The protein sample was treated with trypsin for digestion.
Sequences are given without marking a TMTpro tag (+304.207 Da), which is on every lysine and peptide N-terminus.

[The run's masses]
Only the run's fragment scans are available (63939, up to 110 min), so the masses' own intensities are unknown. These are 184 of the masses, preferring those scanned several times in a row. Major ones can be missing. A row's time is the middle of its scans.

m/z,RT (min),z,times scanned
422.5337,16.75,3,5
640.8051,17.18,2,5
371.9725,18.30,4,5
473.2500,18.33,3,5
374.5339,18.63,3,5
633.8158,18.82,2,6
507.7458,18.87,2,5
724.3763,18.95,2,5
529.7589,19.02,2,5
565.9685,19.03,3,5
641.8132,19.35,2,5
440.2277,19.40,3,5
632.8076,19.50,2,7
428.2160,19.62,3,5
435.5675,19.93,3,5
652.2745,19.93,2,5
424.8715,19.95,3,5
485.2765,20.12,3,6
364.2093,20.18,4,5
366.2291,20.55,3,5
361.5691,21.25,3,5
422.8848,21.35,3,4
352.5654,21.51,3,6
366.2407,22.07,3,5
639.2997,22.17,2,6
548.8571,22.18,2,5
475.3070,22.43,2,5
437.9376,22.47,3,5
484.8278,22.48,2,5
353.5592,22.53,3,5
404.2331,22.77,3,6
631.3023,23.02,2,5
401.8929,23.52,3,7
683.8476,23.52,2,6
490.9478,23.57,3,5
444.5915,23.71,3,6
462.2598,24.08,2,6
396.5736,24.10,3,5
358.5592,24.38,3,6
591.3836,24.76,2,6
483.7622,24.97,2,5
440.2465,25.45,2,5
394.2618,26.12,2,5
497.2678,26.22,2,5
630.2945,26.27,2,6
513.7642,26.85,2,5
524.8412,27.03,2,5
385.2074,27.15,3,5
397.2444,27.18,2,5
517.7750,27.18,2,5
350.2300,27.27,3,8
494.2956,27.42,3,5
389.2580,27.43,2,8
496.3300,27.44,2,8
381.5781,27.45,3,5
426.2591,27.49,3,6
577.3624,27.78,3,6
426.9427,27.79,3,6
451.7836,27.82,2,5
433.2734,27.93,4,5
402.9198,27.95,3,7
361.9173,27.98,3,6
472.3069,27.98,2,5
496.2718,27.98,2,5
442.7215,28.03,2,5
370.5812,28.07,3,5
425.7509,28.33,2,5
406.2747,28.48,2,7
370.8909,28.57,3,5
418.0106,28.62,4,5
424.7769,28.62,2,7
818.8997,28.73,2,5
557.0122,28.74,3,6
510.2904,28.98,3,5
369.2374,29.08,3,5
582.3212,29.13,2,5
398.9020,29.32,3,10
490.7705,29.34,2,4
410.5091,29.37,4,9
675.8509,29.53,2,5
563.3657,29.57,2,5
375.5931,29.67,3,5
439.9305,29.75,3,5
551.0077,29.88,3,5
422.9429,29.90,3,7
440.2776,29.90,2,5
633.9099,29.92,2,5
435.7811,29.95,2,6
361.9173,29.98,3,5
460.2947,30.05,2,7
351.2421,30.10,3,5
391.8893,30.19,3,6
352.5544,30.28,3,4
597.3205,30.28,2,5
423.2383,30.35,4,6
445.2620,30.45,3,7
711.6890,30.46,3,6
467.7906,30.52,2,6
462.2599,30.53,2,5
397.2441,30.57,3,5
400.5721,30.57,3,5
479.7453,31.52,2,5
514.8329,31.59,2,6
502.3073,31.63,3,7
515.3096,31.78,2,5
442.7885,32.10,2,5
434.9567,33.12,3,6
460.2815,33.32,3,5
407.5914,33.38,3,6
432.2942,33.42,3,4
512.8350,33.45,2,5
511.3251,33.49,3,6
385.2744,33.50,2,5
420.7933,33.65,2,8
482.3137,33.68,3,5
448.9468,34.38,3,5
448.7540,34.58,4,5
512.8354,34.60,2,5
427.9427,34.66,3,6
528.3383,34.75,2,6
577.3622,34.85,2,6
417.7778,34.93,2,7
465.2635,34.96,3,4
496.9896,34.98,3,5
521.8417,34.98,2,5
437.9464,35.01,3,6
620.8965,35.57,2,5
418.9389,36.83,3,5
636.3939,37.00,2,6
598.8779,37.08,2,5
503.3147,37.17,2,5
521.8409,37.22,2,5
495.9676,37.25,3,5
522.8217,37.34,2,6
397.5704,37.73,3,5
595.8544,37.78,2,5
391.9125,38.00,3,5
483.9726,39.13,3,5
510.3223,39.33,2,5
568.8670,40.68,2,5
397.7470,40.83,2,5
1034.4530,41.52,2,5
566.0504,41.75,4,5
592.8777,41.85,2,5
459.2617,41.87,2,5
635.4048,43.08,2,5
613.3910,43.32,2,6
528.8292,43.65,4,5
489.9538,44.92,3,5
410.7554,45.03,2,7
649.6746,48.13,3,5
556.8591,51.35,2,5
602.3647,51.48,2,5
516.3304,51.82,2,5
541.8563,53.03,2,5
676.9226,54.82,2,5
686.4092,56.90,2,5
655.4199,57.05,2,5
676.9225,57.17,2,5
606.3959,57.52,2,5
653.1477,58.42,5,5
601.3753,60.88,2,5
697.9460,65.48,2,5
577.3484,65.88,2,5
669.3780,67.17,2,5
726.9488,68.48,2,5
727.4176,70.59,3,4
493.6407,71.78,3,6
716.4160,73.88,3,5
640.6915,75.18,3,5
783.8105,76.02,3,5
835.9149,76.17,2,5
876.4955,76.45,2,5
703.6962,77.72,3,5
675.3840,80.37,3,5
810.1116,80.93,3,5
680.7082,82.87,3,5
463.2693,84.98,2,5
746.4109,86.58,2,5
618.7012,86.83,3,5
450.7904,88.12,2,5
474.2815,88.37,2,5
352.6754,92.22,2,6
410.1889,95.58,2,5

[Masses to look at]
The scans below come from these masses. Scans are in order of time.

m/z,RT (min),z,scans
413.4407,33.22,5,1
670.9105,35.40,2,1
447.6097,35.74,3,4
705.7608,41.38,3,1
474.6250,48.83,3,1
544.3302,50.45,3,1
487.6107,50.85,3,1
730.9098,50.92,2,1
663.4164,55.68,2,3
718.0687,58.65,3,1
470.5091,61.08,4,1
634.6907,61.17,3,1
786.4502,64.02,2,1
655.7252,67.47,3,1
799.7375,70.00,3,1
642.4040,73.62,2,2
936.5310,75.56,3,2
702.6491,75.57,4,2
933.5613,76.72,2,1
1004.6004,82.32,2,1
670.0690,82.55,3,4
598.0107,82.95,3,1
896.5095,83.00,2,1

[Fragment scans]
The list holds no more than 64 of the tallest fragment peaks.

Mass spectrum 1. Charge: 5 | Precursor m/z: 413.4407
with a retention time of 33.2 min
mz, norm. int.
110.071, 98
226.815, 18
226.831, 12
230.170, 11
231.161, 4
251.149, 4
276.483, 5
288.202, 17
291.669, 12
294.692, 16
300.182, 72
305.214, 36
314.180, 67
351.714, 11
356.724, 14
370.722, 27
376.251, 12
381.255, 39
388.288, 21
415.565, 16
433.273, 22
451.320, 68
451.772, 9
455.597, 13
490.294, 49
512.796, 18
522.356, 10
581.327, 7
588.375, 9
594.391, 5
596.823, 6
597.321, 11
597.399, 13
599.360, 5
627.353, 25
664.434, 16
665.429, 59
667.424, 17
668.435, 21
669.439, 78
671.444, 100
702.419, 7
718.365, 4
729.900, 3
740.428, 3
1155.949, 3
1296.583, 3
What each peak is:
451.320: y1
588.375: y2
294.692: y2^2
702.419: y3
351.714: y3^2
451.772: y5^2
433.273: b1
490.294: b2
627.353: b3
314.180: b3^2
370.722: b4^2
512.796: b7^2
581.327: b8^2
596.823: y8-H2O^2
597.321: y8-NH3^2
599.360: a3
251.149: HL internal
110.071: imm H
305.214: cleaved tag
Candidate: QGHLIGNHTVNHK
Certainty: near certain

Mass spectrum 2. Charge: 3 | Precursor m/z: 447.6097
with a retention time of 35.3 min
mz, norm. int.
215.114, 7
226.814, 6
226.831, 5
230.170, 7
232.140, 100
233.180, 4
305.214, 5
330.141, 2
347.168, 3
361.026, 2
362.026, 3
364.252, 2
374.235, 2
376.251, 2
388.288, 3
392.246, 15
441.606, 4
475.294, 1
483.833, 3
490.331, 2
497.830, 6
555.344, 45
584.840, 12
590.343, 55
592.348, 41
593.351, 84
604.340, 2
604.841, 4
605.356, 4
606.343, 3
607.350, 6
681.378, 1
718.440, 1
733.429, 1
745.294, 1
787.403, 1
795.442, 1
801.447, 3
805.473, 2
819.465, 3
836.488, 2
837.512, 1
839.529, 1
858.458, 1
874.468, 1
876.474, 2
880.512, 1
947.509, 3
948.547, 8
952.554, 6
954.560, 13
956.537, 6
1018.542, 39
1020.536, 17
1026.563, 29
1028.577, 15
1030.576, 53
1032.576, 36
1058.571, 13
What each peak is:
232.140: y2
347.168: y3
836.488: y5
475.294: y6^2
392.246: b1
497.830: b4^2
555.344: b5^2
215.114: y2-NH3
330.141: y3-NH3
819.465: y5-NH3
364.252: a1
441.606: precursor-H2O^3
605.356: GKD internal
718.440: LGKD internal
305.214: cleaved tag
Candidate: SLGKDGR
Certainty: very likely

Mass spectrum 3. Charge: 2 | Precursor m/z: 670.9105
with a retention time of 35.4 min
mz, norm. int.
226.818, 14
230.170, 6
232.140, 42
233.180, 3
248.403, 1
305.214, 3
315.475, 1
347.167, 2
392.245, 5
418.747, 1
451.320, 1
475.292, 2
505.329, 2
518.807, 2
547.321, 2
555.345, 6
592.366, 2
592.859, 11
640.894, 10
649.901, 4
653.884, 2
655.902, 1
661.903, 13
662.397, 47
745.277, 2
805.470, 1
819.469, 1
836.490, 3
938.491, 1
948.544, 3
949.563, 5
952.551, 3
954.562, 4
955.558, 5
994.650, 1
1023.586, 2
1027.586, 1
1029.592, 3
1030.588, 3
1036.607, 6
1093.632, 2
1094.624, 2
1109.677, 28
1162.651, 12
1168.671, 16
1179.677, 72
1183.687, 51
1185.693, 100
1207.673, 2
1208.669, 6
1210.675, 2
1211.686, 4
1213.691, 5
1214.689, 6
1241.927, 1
The same neutral mass as scan 2, in a different charge state and at about the same time. Shared peaks include scan 2's b1, b5^2, y2, y3, y5 and y6^2.
What each peak is:
232.140: y2
347.167: y3
836.490: y5
418.747: y5^2
475.292: y6^2
392.245: b1
505.329: b2
994.650: b4
1109.677: b5
555.345: b5^2
819.469: y5-NH3
661.903: precursor-H2O^2
662.397: precursor-NH3^2
305.214: cleaved tag
Candidate: SLGKDGR
Certainty: likely

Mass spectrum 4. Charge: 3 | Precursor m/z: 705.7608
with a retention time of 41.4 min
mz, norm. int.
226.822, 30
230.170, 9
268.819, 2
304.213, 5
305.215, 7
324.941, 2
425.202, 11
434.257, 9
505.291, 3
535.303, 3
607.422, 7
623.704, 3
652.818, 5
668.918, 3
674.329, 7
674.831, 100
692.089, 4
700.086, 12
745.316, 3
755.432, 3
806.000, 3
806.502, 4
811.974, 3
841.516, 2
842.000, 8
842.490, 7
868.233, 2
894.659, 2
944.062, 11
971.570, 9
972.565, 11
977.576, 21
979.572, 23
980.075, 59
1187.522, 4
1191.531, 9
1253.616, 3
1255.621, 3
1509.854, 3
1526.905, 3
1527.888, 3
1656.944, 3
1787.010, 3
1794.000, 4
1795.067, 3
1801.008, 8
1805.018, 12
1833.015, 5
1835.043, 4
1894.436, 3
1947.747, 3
What each peak is:
607.422: y2
304.213: y2^2
806.000: y10^2
841.516: y11^2
434.257: b1
505.291: b2
668.918: b8^2
700.086: precursor-NH3^3
305.215: cleaved tag
806.502: y10^2 M+1
Candidate: EAAGSALKGDRK
Certainty: very likely

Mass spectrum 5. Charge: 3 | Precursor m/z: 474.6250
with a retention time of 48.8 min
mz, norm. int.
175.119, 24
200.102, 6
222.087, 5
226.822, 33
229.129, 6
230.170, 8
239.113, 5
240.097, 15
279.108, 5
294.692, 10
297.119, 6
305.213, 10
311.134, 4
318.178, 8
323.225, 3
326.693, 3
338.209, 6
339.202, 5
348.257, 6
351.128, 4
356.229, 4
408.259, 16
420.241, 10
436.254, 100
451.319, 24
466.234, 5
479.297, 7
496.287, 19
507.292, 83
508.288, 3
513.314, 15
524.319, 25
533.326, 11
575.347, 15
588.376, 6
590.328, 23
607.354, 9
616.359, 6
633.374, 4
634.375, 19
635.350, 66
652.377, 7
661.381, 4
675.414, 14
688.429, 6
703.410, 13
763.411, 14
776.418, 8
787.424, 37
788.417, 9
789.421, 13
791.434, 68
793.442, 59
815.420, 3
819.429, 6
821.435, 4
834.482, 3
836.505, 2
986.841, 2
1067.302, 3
What each peak is:
451.319: y1
588.376: y2
294.692: y2^2
675.414: y3
338.209: y3^2
420.241: b1
533.326: b2
634.375: b3
834.482: b5
616.359: b3-H2O
305.213: cleaved tag
Candidate: DITLSHK
Certainty: very likely

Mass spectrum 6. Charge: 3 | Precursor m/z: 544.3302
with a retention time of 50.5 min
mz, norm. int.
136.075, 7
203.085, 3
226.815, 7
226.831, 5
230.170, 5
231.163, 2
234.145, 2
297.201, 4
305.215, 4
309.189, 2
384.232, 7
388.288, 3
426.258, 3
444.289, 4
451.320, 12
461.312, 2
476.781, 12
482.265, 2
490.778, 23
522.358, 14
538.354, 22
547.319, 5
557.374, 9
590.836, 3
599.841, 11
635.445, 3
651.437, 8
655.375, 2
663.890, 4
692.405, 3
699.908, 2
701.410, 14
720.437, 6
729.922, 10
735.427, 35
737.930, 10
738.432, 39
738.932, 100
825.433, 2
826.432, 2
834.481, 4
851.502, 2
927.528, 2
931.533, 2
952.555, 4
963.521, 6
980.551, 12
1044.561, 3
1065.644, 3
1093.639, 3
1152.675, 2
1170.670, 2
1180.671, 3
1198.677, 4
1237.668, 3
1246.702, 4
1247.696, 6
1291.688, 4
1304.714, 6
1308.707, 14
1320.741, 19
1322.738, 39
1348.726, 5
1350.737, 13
What each peak is:
451.320: y1
538.354: y2
651.437: y3
1170.670: y7
461.312: b1
231.163: b1^2
851.502: b4
426.258: b4^2
980.551: b5
490.778: b5^2
1093.639: b6
547.319: b6^2
1180.671: b7
590.836: b7^2
557.374: b2-NH3
720.437: b3-NH3
834.481: b4-NH3
963.521: b5-NH3
482.265: b5-NH3^2
952.555: a5
1065.644: a6
1152.675: a7
136.075: imm Y
305.215: cleaved tag
Candidate: RIYNEISK
Certainty: near certain

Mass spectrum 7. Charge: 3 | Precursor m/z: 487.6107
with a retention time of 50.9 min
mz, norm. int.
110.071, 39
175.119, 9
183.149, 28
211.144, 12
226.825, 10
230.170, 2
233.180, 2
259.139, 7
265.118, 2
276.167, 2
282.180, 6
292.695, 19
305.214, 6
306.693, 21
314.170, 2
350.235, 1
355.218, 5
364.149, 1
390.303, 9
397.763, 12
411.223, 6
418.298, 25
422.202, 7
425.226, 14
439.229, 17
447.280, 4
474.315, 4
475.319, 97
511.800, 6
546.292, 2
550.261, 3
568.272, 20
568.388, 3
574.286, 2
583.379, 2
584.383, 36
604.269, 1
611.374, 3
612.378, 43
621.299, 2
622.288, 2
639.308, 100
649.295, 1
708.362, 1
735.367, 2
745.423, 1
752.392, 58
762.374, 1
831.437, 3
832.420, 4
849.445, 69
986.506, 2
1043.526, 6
What each peak is:
175.119: y1
276.167: y2
439.229: y3
568.272: y4
639.308: y5
752.392: y6
849.445: y7
425.226: y7^2
986.506: y8
1043.526: y9
418.298: b1
475.319: b2
612.378: b3
306.693: b3^2
355.218: b4^2
447.280: b6^2
511.800: b7^2
259.139: y2-NH3
422.202: y3-NH3
550.261: y4-H2O
621.299: y5-H2O
622.288: y5-NH3
735.367: y6-NH3
831.437: y7-H2O
832.420: y7-NH3
390.303: a1
584.383: a3
183.149: PL-CO internal
211.144: PL internal
265.118: YT internal
282.180: PLA internal
314.170: LAE internal
364.149: AEY internal
411.223: PLAE internal
574.286: PLAEY internal
110.071: imm H
305.214: cleaved tag
Candidate: LGHPLAEYTR
Certainty: near certain

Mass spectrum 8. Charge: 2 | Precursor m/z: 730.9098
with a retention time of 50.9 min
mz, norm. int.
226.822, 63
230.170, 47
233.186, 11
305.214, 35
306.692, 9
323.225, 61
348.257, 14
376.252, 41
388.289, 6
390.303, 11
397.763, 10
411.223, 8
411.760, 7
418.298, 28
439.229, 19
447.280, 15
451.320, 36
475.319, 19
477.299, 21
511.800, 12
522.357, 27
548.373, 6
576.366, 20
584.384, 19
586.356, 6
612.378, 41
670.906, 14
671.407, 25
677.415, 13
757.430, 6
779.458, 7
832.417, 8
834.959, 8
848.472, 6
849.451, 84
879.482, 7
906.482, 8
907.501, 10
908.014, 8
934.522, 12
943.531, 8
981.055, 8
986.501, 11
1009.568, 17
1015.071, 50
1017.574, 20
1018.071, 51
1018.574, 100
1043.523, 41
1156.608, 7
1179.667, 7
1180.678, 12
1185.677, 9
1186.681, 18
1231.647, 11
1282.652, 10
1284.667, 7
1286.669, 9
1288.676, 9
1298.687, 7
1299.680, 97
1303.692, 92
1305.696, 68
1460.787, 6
Same neutral mass as scan 7, at another charge and at about the same time. Shared peaks include scan 7's b2, b3, b6^2, b7^2, y3, y7, y8 and y9.
What each peak is:
439.229: y3
849.451: y7
986.501: y8
1043.523: y9
418.298: b1
475.319: b2
612.378: b3
411.760: b5^2
447.280: b6^2
511.800: b7^2
832.417: y7-NH3
390.303: a1
584.384: a3
411.223: PLAE internal
305.214: cleaved tag
Candidate: LGHPLAEYTR
Certainty: near certain

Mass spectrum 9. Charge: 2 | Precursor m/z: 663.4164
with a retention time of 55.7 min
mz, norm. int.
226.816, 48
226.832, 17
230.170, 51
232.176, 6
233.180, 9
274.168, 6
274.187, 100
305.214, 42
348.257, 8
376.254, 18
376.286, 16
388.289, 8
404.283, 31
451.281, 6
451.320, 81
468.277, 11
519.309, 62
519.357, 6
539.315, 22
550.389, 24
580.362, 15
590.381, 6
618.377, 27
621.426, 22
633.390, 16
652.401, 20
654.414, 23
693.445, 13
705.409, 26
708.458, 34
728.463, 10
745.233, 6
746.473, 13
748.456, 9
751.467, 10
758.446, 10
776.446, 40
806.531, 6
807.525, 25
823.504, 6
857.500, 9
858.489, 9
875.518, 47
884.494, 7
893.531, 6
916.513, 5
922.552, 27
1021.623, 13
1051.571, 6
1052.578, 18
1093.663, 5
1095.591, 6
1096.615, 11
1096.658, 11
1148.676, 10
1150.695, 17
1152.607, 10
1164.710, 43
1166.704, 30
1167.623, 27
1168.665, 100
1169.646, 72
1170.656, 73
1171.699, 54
What each peak is:
451.320: y1
550.389: y2
621.426: y3
708.458: y4
807.525: y5
922.552: y6
404.283: b1
519.309: b2
618.377: b3
705.409: b4
776.446: b5
875.518: b6
857.500: b6-H2O
376.286: a1
590.381: a3
748.456: a5
654.414: precursor-H2O^2
305.214: cleaved tag
Candidate: VDVSAVK
Certainty: near certain

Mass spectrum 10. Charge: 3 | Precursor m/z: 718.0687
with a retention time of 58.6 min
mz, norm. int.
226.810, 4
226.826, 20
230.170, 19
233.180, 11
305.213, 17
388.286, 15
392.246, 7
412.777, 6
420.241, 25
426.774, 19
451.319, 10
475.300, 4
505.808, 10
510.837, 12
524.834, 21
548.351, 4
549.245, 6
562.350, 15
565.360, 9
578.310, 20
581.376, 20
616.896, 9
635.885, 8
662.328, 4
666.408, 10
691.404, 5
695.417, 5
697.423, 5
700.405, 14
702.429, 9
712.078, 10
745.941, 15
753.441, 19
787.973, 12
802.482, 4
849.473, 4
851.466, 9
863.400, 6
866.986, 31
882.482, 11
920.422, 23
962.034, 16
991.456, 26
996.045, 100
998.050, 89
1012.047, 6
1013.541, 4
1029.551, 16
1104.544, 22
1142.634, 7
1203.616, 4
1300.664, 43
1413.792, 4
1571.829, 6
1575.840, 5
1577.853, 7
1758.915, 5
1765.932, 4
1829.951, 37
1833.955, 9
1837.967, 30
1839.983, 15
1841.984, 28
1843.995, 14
What each peak is:
549.245: y4
662.328: y5
863.400: y7
920.422: y8
991.456: y9
1104.544: y10
1203.616: y11
1300.664: y12
866.986: y13^2
420.241: b1
426.774: b2^2
475.300: b3^2
524.834: b4^2
581.376: b5^2
616.896: b6^2
702.429: b8^2
745.941: b9^2
802.482: b10^2
392.246: a1
305.213: cleaved tag
Candidate: DKPVLAGNSIMQDR
Certainty: very likely
Likely interfering peptide: SADKIFESTNK (3+, m/z 718.09): y1 451.319, y2 565.360, b3 578.310, y3 666.408, y4 753.441, y5 882.482, y6 1029.551, y7 1142.634

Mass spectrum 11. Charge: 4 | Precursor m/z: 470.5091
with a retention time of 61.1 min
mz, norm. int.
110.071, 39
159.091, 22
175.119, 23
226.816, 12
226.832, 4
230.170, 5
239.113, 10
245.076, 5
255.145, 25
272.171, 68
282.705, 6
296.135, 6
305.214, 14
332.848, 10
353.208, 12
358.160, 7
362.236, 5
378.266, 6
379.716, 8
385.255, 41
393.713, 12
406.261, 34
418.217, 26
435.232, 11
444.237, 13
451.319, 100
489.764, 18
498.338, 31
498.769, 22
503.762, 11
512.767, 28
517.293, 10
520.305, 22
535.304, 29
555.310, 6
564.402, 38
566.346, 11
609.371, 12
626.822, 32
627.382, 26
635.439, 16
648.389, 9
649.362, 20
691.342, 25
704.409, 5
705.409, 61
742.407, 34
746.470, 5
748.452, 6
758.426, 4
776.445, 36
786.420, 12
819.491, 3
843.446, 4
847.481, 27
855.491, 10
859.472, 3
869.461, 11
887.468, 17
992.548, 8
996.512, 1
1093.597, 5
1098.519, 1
What each peak is:
175.119: y1
272.171: y2
385.255: y3
498.338: y4
627.382: y5
742.407: y6
855.491: y7
992.548: y8
1093.597: y9
406.261: b1
649.362: b3
786.420: b4
393.713: b4^2
887.468: b5
444.237: b5^2
512.767: b6^2
626.822: b8^2
418.217: b8^3
691.342: b9^2
255.145: y2-NH3
609.371: y5-H2O
869.461: b5-H2O
435.232: b5-H2O^2
503.762: b6-H2O^2
378.266: a1
758.426: a4
859.472: a5
239.113: HT internal
245.076: DE internal
296.135: GHT internal
358.160: IDE internal
110.071: imm H
159.091: imm W
305.214: cleaved tag
Candidate: TWGHTHIDEIIPR
Certainty: near certain
Likely interfering peptide: ETLGAALK (3+, m/z 470.97): y1 451.319, b2 535.304, y2 564.402, y3 635.439, b3 648.389, b4 705.409, b5 776.445, b6 847.481

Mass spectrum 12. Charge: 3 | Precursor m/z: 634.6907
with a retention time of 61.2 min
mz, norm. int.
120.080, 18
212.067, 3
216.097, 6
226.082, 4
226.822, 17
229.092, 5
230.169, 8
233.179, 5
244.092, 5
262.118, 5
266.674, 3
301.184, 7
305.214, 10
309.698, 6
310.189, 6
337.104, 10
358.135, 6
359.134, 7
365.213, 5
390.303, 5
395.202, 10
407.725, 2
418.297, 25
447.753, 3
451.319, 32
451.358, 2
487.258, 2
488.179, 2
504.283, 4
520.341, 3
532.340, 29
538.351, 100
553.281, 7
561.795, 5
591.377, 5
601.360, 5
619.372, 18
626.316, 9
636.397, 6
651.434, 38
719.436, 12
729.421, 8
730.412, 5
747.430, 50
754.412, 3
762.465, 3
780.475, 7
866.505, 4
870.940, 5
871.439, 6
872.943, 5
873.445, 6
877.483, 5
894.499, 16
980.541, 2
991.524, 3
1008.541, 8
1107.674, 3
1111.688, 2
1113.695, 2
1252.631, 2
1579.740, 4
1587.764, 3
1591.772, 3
What each peak is:
451.319: y1
538.351: y2
651.434: y3
780.475: y4
418.297: b1
532.340: b2
619.372: b3
747.430: b4
894.499: b5
1008.541: b6
520.341: y2-H2O
762.465: y4-H2O
601.360: b3-H2O
729.421: b4-H2O
390.303: a1
591.377: a3
719.436: a4
866.505: a5
980.541: a6
216.097: SQ internal
226.082: NE-H2O internal
229.092: NN internal
244.092: NE internal
262.118: FN internal
358.135: NNE internal
120.080: imm F
305.214: cleaved tag
Candidate: LNSQFNNEISK
Certainty: near certain

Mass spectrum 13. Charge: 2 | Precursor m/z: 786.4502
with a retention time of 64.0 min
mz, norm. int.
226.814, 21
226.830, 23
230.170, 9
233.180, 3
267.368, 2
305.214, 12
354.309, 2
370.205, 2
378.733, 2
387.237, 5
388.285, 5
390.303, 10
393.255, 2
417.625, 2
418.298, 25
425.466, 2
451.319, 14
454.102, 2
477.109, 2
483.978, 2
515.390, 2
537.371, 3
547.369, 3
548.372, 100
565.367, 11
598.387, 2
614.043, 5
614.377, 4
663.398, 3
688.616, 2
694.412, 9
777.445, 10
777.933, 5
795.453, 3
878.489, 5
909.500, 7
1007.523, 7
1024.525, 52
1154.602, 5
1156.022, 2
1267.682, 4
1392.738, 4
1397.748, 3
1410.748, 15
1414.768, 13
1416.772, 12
What each peak is:
451.319: y1
548.372: y2
663.398: y3
777.445: y4
878.489: y5
1007.523: y6
1154.602: y7
418.298: b1
565.367: b2
694.412: b3
795.453: b4
909.500: b5
1024.525: b6
390.303: a1
537.371: a2
777.933: precursor-NH3^2
305.214: cleaved tag
Candidate: LFETNDPK
Certainty: near certain

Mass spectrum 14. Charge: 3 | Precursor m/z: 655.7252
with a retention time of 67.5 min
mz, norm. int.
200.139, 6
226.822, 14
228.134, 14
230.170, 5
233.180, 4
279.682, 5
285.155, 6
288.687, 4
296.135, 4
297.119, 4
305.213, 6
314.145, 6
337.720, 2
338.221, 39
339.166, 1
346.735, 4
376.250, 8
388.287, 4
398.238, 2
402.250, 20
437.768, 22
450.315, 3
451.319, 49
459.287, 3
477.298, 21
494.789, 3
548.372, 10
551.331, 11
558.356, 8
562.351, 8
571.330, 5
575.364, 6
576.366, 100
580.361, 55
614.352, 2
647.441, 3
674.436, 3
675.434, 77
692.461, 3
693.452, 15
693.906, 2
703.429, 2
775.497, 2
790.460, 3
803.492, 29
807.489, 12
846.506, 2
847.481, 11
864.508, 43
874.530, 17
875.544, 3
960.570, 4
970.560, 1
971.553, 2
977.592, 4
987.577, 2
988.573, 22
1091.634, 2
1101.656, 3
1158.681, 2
What each peak is:
451.319: y1
580.361: y2
693.452: y3
807.489: y4
864.508: y5
977.592: y6
1091.634: y7
376.250: b1
477.298: b2
576.366: b3
675.434: b4
803.492: b5
874.530: b6
988.573: b7
1101.656: b8
1158.681: b9
562.351: y2-H2O
338.221: y3-H2O^2
790.460: y4-NH3
846.506: y5-H2O
847.481: y5-NH3
960.570: y6-NH3
459.287: b2-H2O
558.356: b3-H2O
970.560: b7-H2O
971.553: b7-NH3
548.372: a3
647.441: a4
775.497: a5
200.139: VQ-CO internal
228.134: VQ internal
285.155: NIG internal
314.145: QAN internal
398.238: VVQA internal
305.213: cleaved tag
Candidate: ATVVQANIGNLEK
Certainty: near certain

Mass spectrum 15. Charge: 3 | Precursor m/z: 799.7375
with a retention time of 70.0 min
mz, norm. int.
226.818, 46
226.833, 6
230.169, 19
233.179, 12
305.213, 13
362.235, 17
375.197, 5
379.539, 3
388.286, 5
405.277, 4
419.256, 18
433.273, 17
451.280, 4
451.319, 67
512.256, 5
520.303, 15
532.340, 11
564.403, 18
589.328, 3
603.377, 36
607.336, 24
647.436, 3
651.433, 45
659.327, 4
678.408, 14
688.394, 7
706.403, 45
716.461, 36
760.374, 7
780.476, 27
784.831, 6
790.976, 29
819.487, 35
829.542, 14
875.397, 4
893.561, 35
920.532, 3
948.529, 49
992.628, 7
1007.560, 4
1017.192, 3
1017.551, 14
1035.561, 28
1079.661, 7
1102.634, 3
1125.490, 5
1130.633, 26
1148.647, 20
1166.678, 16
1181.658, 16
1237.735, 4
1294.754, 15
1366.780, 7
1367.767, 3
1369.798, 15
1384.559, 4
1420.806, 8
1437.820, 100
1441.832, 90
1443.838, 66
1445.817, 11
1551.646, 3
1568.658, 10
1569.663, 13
What each peak is:
375.197: y3
512.256: y4
659.327: y5
760.374: y6
875.397: y7
1125.490: y9
1568.658: y14
784.831: y14^2
419.256: b1
532.340: b2
603.377: b3
716.461: b4
829.542: b5
305.213: cleaved tag
1569.663: y14 M+1
Candidate: NLALLPSGSDSYDTFHRAE
Certainty: very likely

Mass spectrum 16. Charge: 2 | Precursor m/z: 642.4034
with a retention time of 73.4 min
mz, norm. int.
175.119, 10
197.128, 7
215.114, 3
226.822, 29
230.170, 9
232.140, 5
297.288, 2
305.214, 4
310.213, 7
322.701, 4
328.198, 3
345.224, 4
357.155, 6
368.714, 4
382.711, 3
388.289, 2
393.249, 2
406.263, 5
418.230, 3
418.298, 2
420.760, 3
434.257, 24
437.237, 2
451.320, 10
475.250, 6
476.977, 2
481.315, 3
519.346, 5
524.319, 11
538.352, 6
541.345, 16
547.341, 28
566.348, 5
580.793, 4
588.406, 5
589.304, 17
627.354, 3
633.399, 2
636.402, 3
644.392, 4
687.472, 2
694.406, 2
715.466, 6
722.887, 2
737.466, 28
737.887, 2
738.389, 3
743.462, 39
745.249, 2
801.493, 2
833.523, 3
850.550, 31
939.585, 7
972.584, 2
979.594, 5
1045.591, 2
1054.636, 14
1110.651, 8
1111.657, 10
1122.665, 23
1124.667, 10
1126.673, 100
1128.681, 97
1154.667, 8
What each peak is:
175.119: y1
232.140: y2
345.224: y3
541.345: y5
737.466: y7
850.550: y8
434.257: b1
547.341: b2
644.392: b3
743.462: b4
939.585: b6
215.114: y2-NH3
328.198: y3-NH3
524.319: y5-NH3
833.523: y8-NH3
406.263: a1
519.346: a2
715.466: a4
633.399: precursor-H2O^2
310.213: LPV internal
393.249: PVPV internal
305.214: cleaved tag
Candidate: ELPVPVIGR
Certainty: near certain
Likely interfering peptide: VIAVDDQFVNAK (3+, m/z 643.04): y1 451.320, b3 588.406, y3 636.402, b4 687.472, b7 1045.591

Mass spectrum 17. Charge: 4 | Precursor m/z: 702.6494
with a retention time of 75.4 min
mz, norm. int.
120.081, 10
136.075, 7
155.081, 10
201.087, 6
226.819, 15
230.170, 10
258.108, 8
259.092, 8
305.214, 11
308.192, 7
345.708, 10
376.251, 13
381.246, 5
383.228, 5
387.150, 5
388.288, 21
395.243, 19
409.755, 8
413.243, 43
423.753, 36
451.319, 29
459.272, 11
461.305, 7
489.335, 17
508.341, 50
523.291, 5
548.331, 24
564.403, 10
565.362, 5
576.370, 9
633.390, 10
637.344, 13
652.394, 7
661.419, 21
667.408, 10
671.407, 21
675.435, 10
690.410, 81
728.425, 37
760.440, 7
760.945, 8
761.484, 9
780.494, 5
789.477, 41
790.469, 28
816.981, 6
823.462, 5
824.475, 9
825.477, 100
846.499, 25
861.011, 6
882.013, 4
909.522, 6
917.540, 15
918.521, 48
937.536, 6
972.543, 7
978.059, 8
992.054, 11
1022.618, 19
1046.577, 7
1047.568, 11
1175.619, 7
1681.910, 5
What each peak is:
451.319: y1
508.341: y2
671.407: y3
728.425: y4
825.477: y5
413.243: y5^2
972.543: y6
760.440: y8^2
816.981: y9^2
376.251: b1
489.335: b2
576.370: b3
633.390: b4
690.410: b5
789.477: b6
846.499: b7
917.540: b8
1046.577: b9
1175.619: b10
861.011: b12^2
918.521: b13^2
992.054: b14^2
909.522: b13-H2O^2
761.484: a6
155.081: PG internal
201.087: AE internal
258.108: GAE internal
259.092: EE internal
387.150: GAEE internal
548.331: KD internal
661.419: LKD internal
675.435: ELK internal
120.081: imm F
136.075: imm Y
305.214: cleaved tag
760.945: y8^2 M+1
Candidate: ALSGGVGAEELKDFPGYGK
Certainty: near certain

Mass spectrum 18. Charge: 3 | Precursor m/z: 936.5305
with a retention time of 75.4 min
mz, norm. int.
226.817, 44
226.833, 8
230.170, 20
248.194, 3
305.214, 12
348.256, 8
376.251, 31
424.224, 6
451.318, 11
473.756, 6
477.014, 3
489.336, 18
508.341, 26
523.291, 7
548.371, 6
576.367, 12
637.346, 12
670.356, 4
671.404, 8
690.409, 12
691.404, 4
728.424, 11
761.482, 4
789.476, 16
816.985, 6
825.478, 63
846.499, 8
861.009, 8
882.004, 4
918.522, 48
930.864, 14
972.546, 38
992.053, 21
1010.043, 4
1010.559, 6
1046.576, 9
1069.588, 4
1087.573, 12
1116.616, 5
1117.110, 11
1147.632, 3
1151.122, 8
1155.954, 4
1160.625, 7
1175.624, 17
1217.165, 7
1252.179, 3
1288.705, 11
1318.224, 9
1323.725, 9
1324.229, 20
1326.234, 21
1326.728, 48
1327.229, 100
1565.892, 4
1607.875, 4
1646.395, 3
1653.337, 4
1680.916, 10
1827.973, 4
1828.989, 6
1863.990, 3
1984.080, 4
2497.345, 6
The same neutral mass as scan 17, in a different charge state and at about the same time. Shared peaks include that scan's b14^2, y1, y2, y3, y4, y5, y6 and y9^2.
What each peak is:
451.318: y1
508.341: y2
671.404: y3
728.424: y4
825.478: y5
972.546: y6
1087.573: y7
816.985: y9^2
1116.616: y16^2
376.251: b1
489.336: b2
576.367: b3
690.409: b5
789.476: b6
846.499: b7
1046.576: b9
1175.624: b10
1288.705: b11
861.009: b12^2
918.522: b13^2
992.053: b14^2
1151.122: y17-H2O^2
348.256: a1
548.371: a3
761.482: a6
1147.632: a10
305.214: cleaved tag
1117.110: y16^2 M+1
Candidate: ALSGGVGAEELKDFPGYGK
Certainty: near certain

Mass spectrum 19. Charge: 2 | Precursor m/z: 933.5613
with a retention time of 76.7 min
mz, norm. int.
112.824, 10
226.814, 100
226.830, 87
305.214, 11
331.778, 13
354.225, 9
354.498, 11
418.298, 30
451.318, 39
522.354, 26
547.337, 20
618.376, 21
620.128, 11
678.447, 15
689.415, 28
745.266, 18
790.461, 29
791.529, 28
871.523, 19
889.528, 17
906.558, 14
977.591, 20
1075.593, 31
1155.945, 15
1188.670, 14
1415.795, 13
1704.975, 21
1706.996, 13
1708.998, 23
What each peak is:
451.318: y1
522.354: y2
678.447: y4
791.529: y5
906.558: y6
977.591: y7
418.298: b1
547.337: b2
618.376: b3
689.415: b4
790.461: b5
889.528: b6
1075.593: b8
1188.670: b9
1415.795: b12
871.523: b6-H2O
305.214: cleaved tag
Candidate: LEAATVADLGVAK
Certainty: near certain

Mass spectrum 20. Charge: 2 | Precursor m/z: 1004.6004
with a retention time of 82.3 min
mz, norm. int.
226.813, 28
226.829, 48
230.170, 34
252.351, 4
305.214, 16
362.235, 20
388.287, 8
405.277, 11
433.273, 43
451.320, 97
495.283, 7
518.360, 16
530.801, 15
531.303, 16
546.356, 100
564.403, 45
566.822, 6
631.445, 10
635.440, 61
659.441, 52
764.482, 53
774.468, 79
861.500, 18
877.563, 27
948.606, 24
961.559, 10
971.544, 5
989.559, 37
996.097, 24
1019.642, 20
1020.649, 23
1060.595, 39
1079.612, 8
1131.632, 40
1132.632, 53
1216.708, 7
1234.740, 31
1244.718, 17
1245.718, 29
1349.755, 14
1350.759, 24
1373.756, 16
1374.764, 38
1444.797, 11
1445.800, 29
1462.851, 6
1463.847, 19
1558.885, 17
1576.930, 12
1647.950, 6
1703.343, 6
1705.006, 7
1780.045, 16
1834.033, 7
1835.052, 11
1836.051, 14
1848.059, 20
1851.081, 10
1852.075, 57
What each peak is:
451.320: y1
564.403: y2
635.440: y3
764.482: y4
877.563: y5
948.606: y6
1019.642: y7
1234.740: y9
1349.755: y10
1462.851: y11
362.235: b1
433.273: b2
546.356: b3
659.441: b4
774.468: b5
861.500: b6
989.559: b7
1060.595: b8
1131.632: b9
1244.718: b10
1373.756: b11
1444.797: b12
971.544: b7-H2O
405.277: a2
518.360: a3
631.445: a4
961.559: a7
305.214: cleaved tag
1020.649: y7 M+1
1132.632: b9 M+1
Candidate: GALIDSQAAIEALK
Certainty: near certain

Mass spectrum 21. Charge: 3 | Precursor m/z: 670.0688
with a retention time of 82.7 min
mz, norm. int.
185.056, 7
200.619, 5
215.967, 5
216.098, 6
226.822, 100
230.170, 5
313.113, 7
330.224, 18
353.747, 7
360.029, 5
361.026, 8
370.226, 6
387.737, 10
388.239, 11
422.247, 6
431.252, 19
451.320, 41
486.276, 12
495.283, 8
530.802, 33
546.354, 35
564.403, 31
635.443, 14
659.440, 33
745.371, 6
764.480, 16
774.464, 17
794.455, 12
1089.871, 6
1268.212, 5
The same neutral mass as scan 20, at another charge and at about the same time. Shared peaks include that scan's b3, b4, b5, y1, y2, y3 and y4.
What each peak is:
451.320: y1
564.403: y2
635.443: y3
764.480: y4
546.354: b3
659.440: b4
774.464: b5
Candidate: GALIDSQAAIEALK
Certainty: near certain

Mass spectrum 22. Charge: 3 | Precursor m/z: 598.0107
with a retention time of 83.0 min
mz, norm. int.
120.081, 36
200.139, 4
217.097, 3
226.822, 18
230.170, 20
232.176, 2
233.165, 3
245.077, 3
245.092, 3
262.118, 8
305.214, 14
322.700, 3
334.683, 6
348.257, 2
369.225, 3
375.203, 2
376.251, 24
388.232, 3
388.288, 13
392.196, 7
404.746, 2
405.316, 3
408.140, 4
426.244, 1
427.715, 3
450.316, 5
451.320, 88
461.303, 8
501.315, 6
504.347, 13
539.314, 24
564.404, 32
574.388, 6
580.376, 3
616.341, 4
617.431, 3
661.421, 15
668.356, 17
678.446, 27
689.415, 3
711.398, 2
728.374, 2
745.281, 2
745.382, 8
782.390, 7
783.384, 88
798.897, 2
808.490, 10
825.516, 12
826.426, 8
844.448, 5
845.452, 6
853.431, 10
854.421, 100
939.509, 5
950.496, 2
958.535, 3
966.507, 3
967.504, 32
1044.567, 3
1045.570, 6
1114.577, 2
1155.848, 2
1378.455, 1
What each peak is:
451.320: y1
564.404: y2
678.446: y3
825.516: y4
376.251: b1
539.314: b2
668.356: b3
783.384: b4
854.421: b5
967.504: b6
1114.577: b7
661.421: y3-NH3
808.490: y4-NH3
404.746: y4-NH3^2
348.257: a1
826.426: a5
939.509: a6
245.077: EN[Deamidated] internal
262.118: FN internal
375.203: LFN internal
408.140: YEN[Deamidated] internal
120.081: imm F
305.214: cleaved tag
Candidate: AYEN[Deamidated]ALFNLK
Certainty: near certain

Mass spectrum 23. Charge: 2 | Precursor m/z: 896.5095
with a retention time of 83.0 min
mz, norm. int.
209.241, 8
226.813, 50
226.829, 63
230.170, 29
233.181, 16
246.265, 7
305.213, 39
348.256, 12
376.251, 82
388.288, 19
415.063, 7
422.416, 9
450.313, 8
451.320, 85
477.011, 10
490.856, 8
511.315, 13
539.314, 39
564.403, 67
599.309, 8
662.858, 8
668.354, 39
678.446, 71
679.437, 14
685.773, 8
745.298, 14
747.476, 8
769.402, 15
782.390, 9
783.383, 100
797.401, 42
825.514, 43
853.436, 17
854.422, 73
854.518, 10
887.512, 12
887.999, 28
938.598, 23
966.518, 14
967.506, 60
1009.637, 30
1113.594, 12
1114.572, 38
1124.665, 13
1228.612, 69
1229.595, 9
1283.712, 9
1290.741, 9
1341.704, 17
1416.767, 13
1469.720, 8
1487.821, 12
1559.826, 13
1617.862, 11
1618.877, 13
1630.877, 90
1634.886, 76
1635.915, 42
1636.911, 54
The same neutral mass as scan 22, at another charge and at about the same time. Shared peaks include scan 22's b4, b5, b6, b7, y1, y2, y3 and y4.
What each peak is:
451.320: y1
564.403: y2
678.446: y3
825.514: y4
938.598: y5
1009.637: y6
1124.665: y7
1416.767: y9
376.251: b1
539.314: b2
668.354: b3
783.383: b4
854.422: b5
967.506: b6
1114.572: b7
1228.612: b8
1341.704: b9
348.256: a1
511.315: a2
887.512: precursor-H2O^2
887.999: precursor-NH3^2
305.213: cleaved tag
Candidate: AYEN[Deamidated]ALFNLK
Certainty: near certain

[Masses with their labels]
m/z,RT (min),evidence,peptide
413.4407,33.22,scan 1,QGHLIGNHTVNHK
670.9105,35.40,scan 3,SLGKDGR (uncertain)
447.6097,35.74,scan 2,SLGKDGR
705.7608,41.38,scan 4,EAAGSALKGDRK
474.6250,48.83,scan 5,DITLSHK
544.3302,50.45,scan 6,RIYNEISK
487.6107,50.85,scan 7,LGHPLAEYTR
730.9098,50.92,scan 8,LGHPLAEYTR
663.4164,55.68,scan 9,VDVSAVK
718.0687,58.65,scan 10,DKPVLAGNSIMQDR
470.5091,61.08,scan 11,TWGHTHIDEIIPR
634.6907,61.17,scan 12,LNSQFNNEISK
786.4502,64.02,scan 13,LFETNDPK
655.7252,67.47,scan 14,ATVVQANIGNLEK
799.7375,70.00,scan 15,NLALLPSGSDSYDTFHRAE
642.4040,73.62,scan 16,ELPVPVIGR
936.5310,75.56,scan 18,ALSGGVGAEELKDFPGYGK
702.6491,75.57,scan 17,ALSGGVGAEELKDFPGYGK
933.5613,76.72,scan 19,LEAATVADLGVAK
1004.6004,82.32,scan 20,GALIDSQAAIEALK
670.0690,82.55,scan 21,GALIDSQAAIEALK
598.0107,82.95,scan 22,AYEN[Deamidated]ALFNLK
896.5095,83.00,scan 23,AYEN[Deamidated]ALFNLK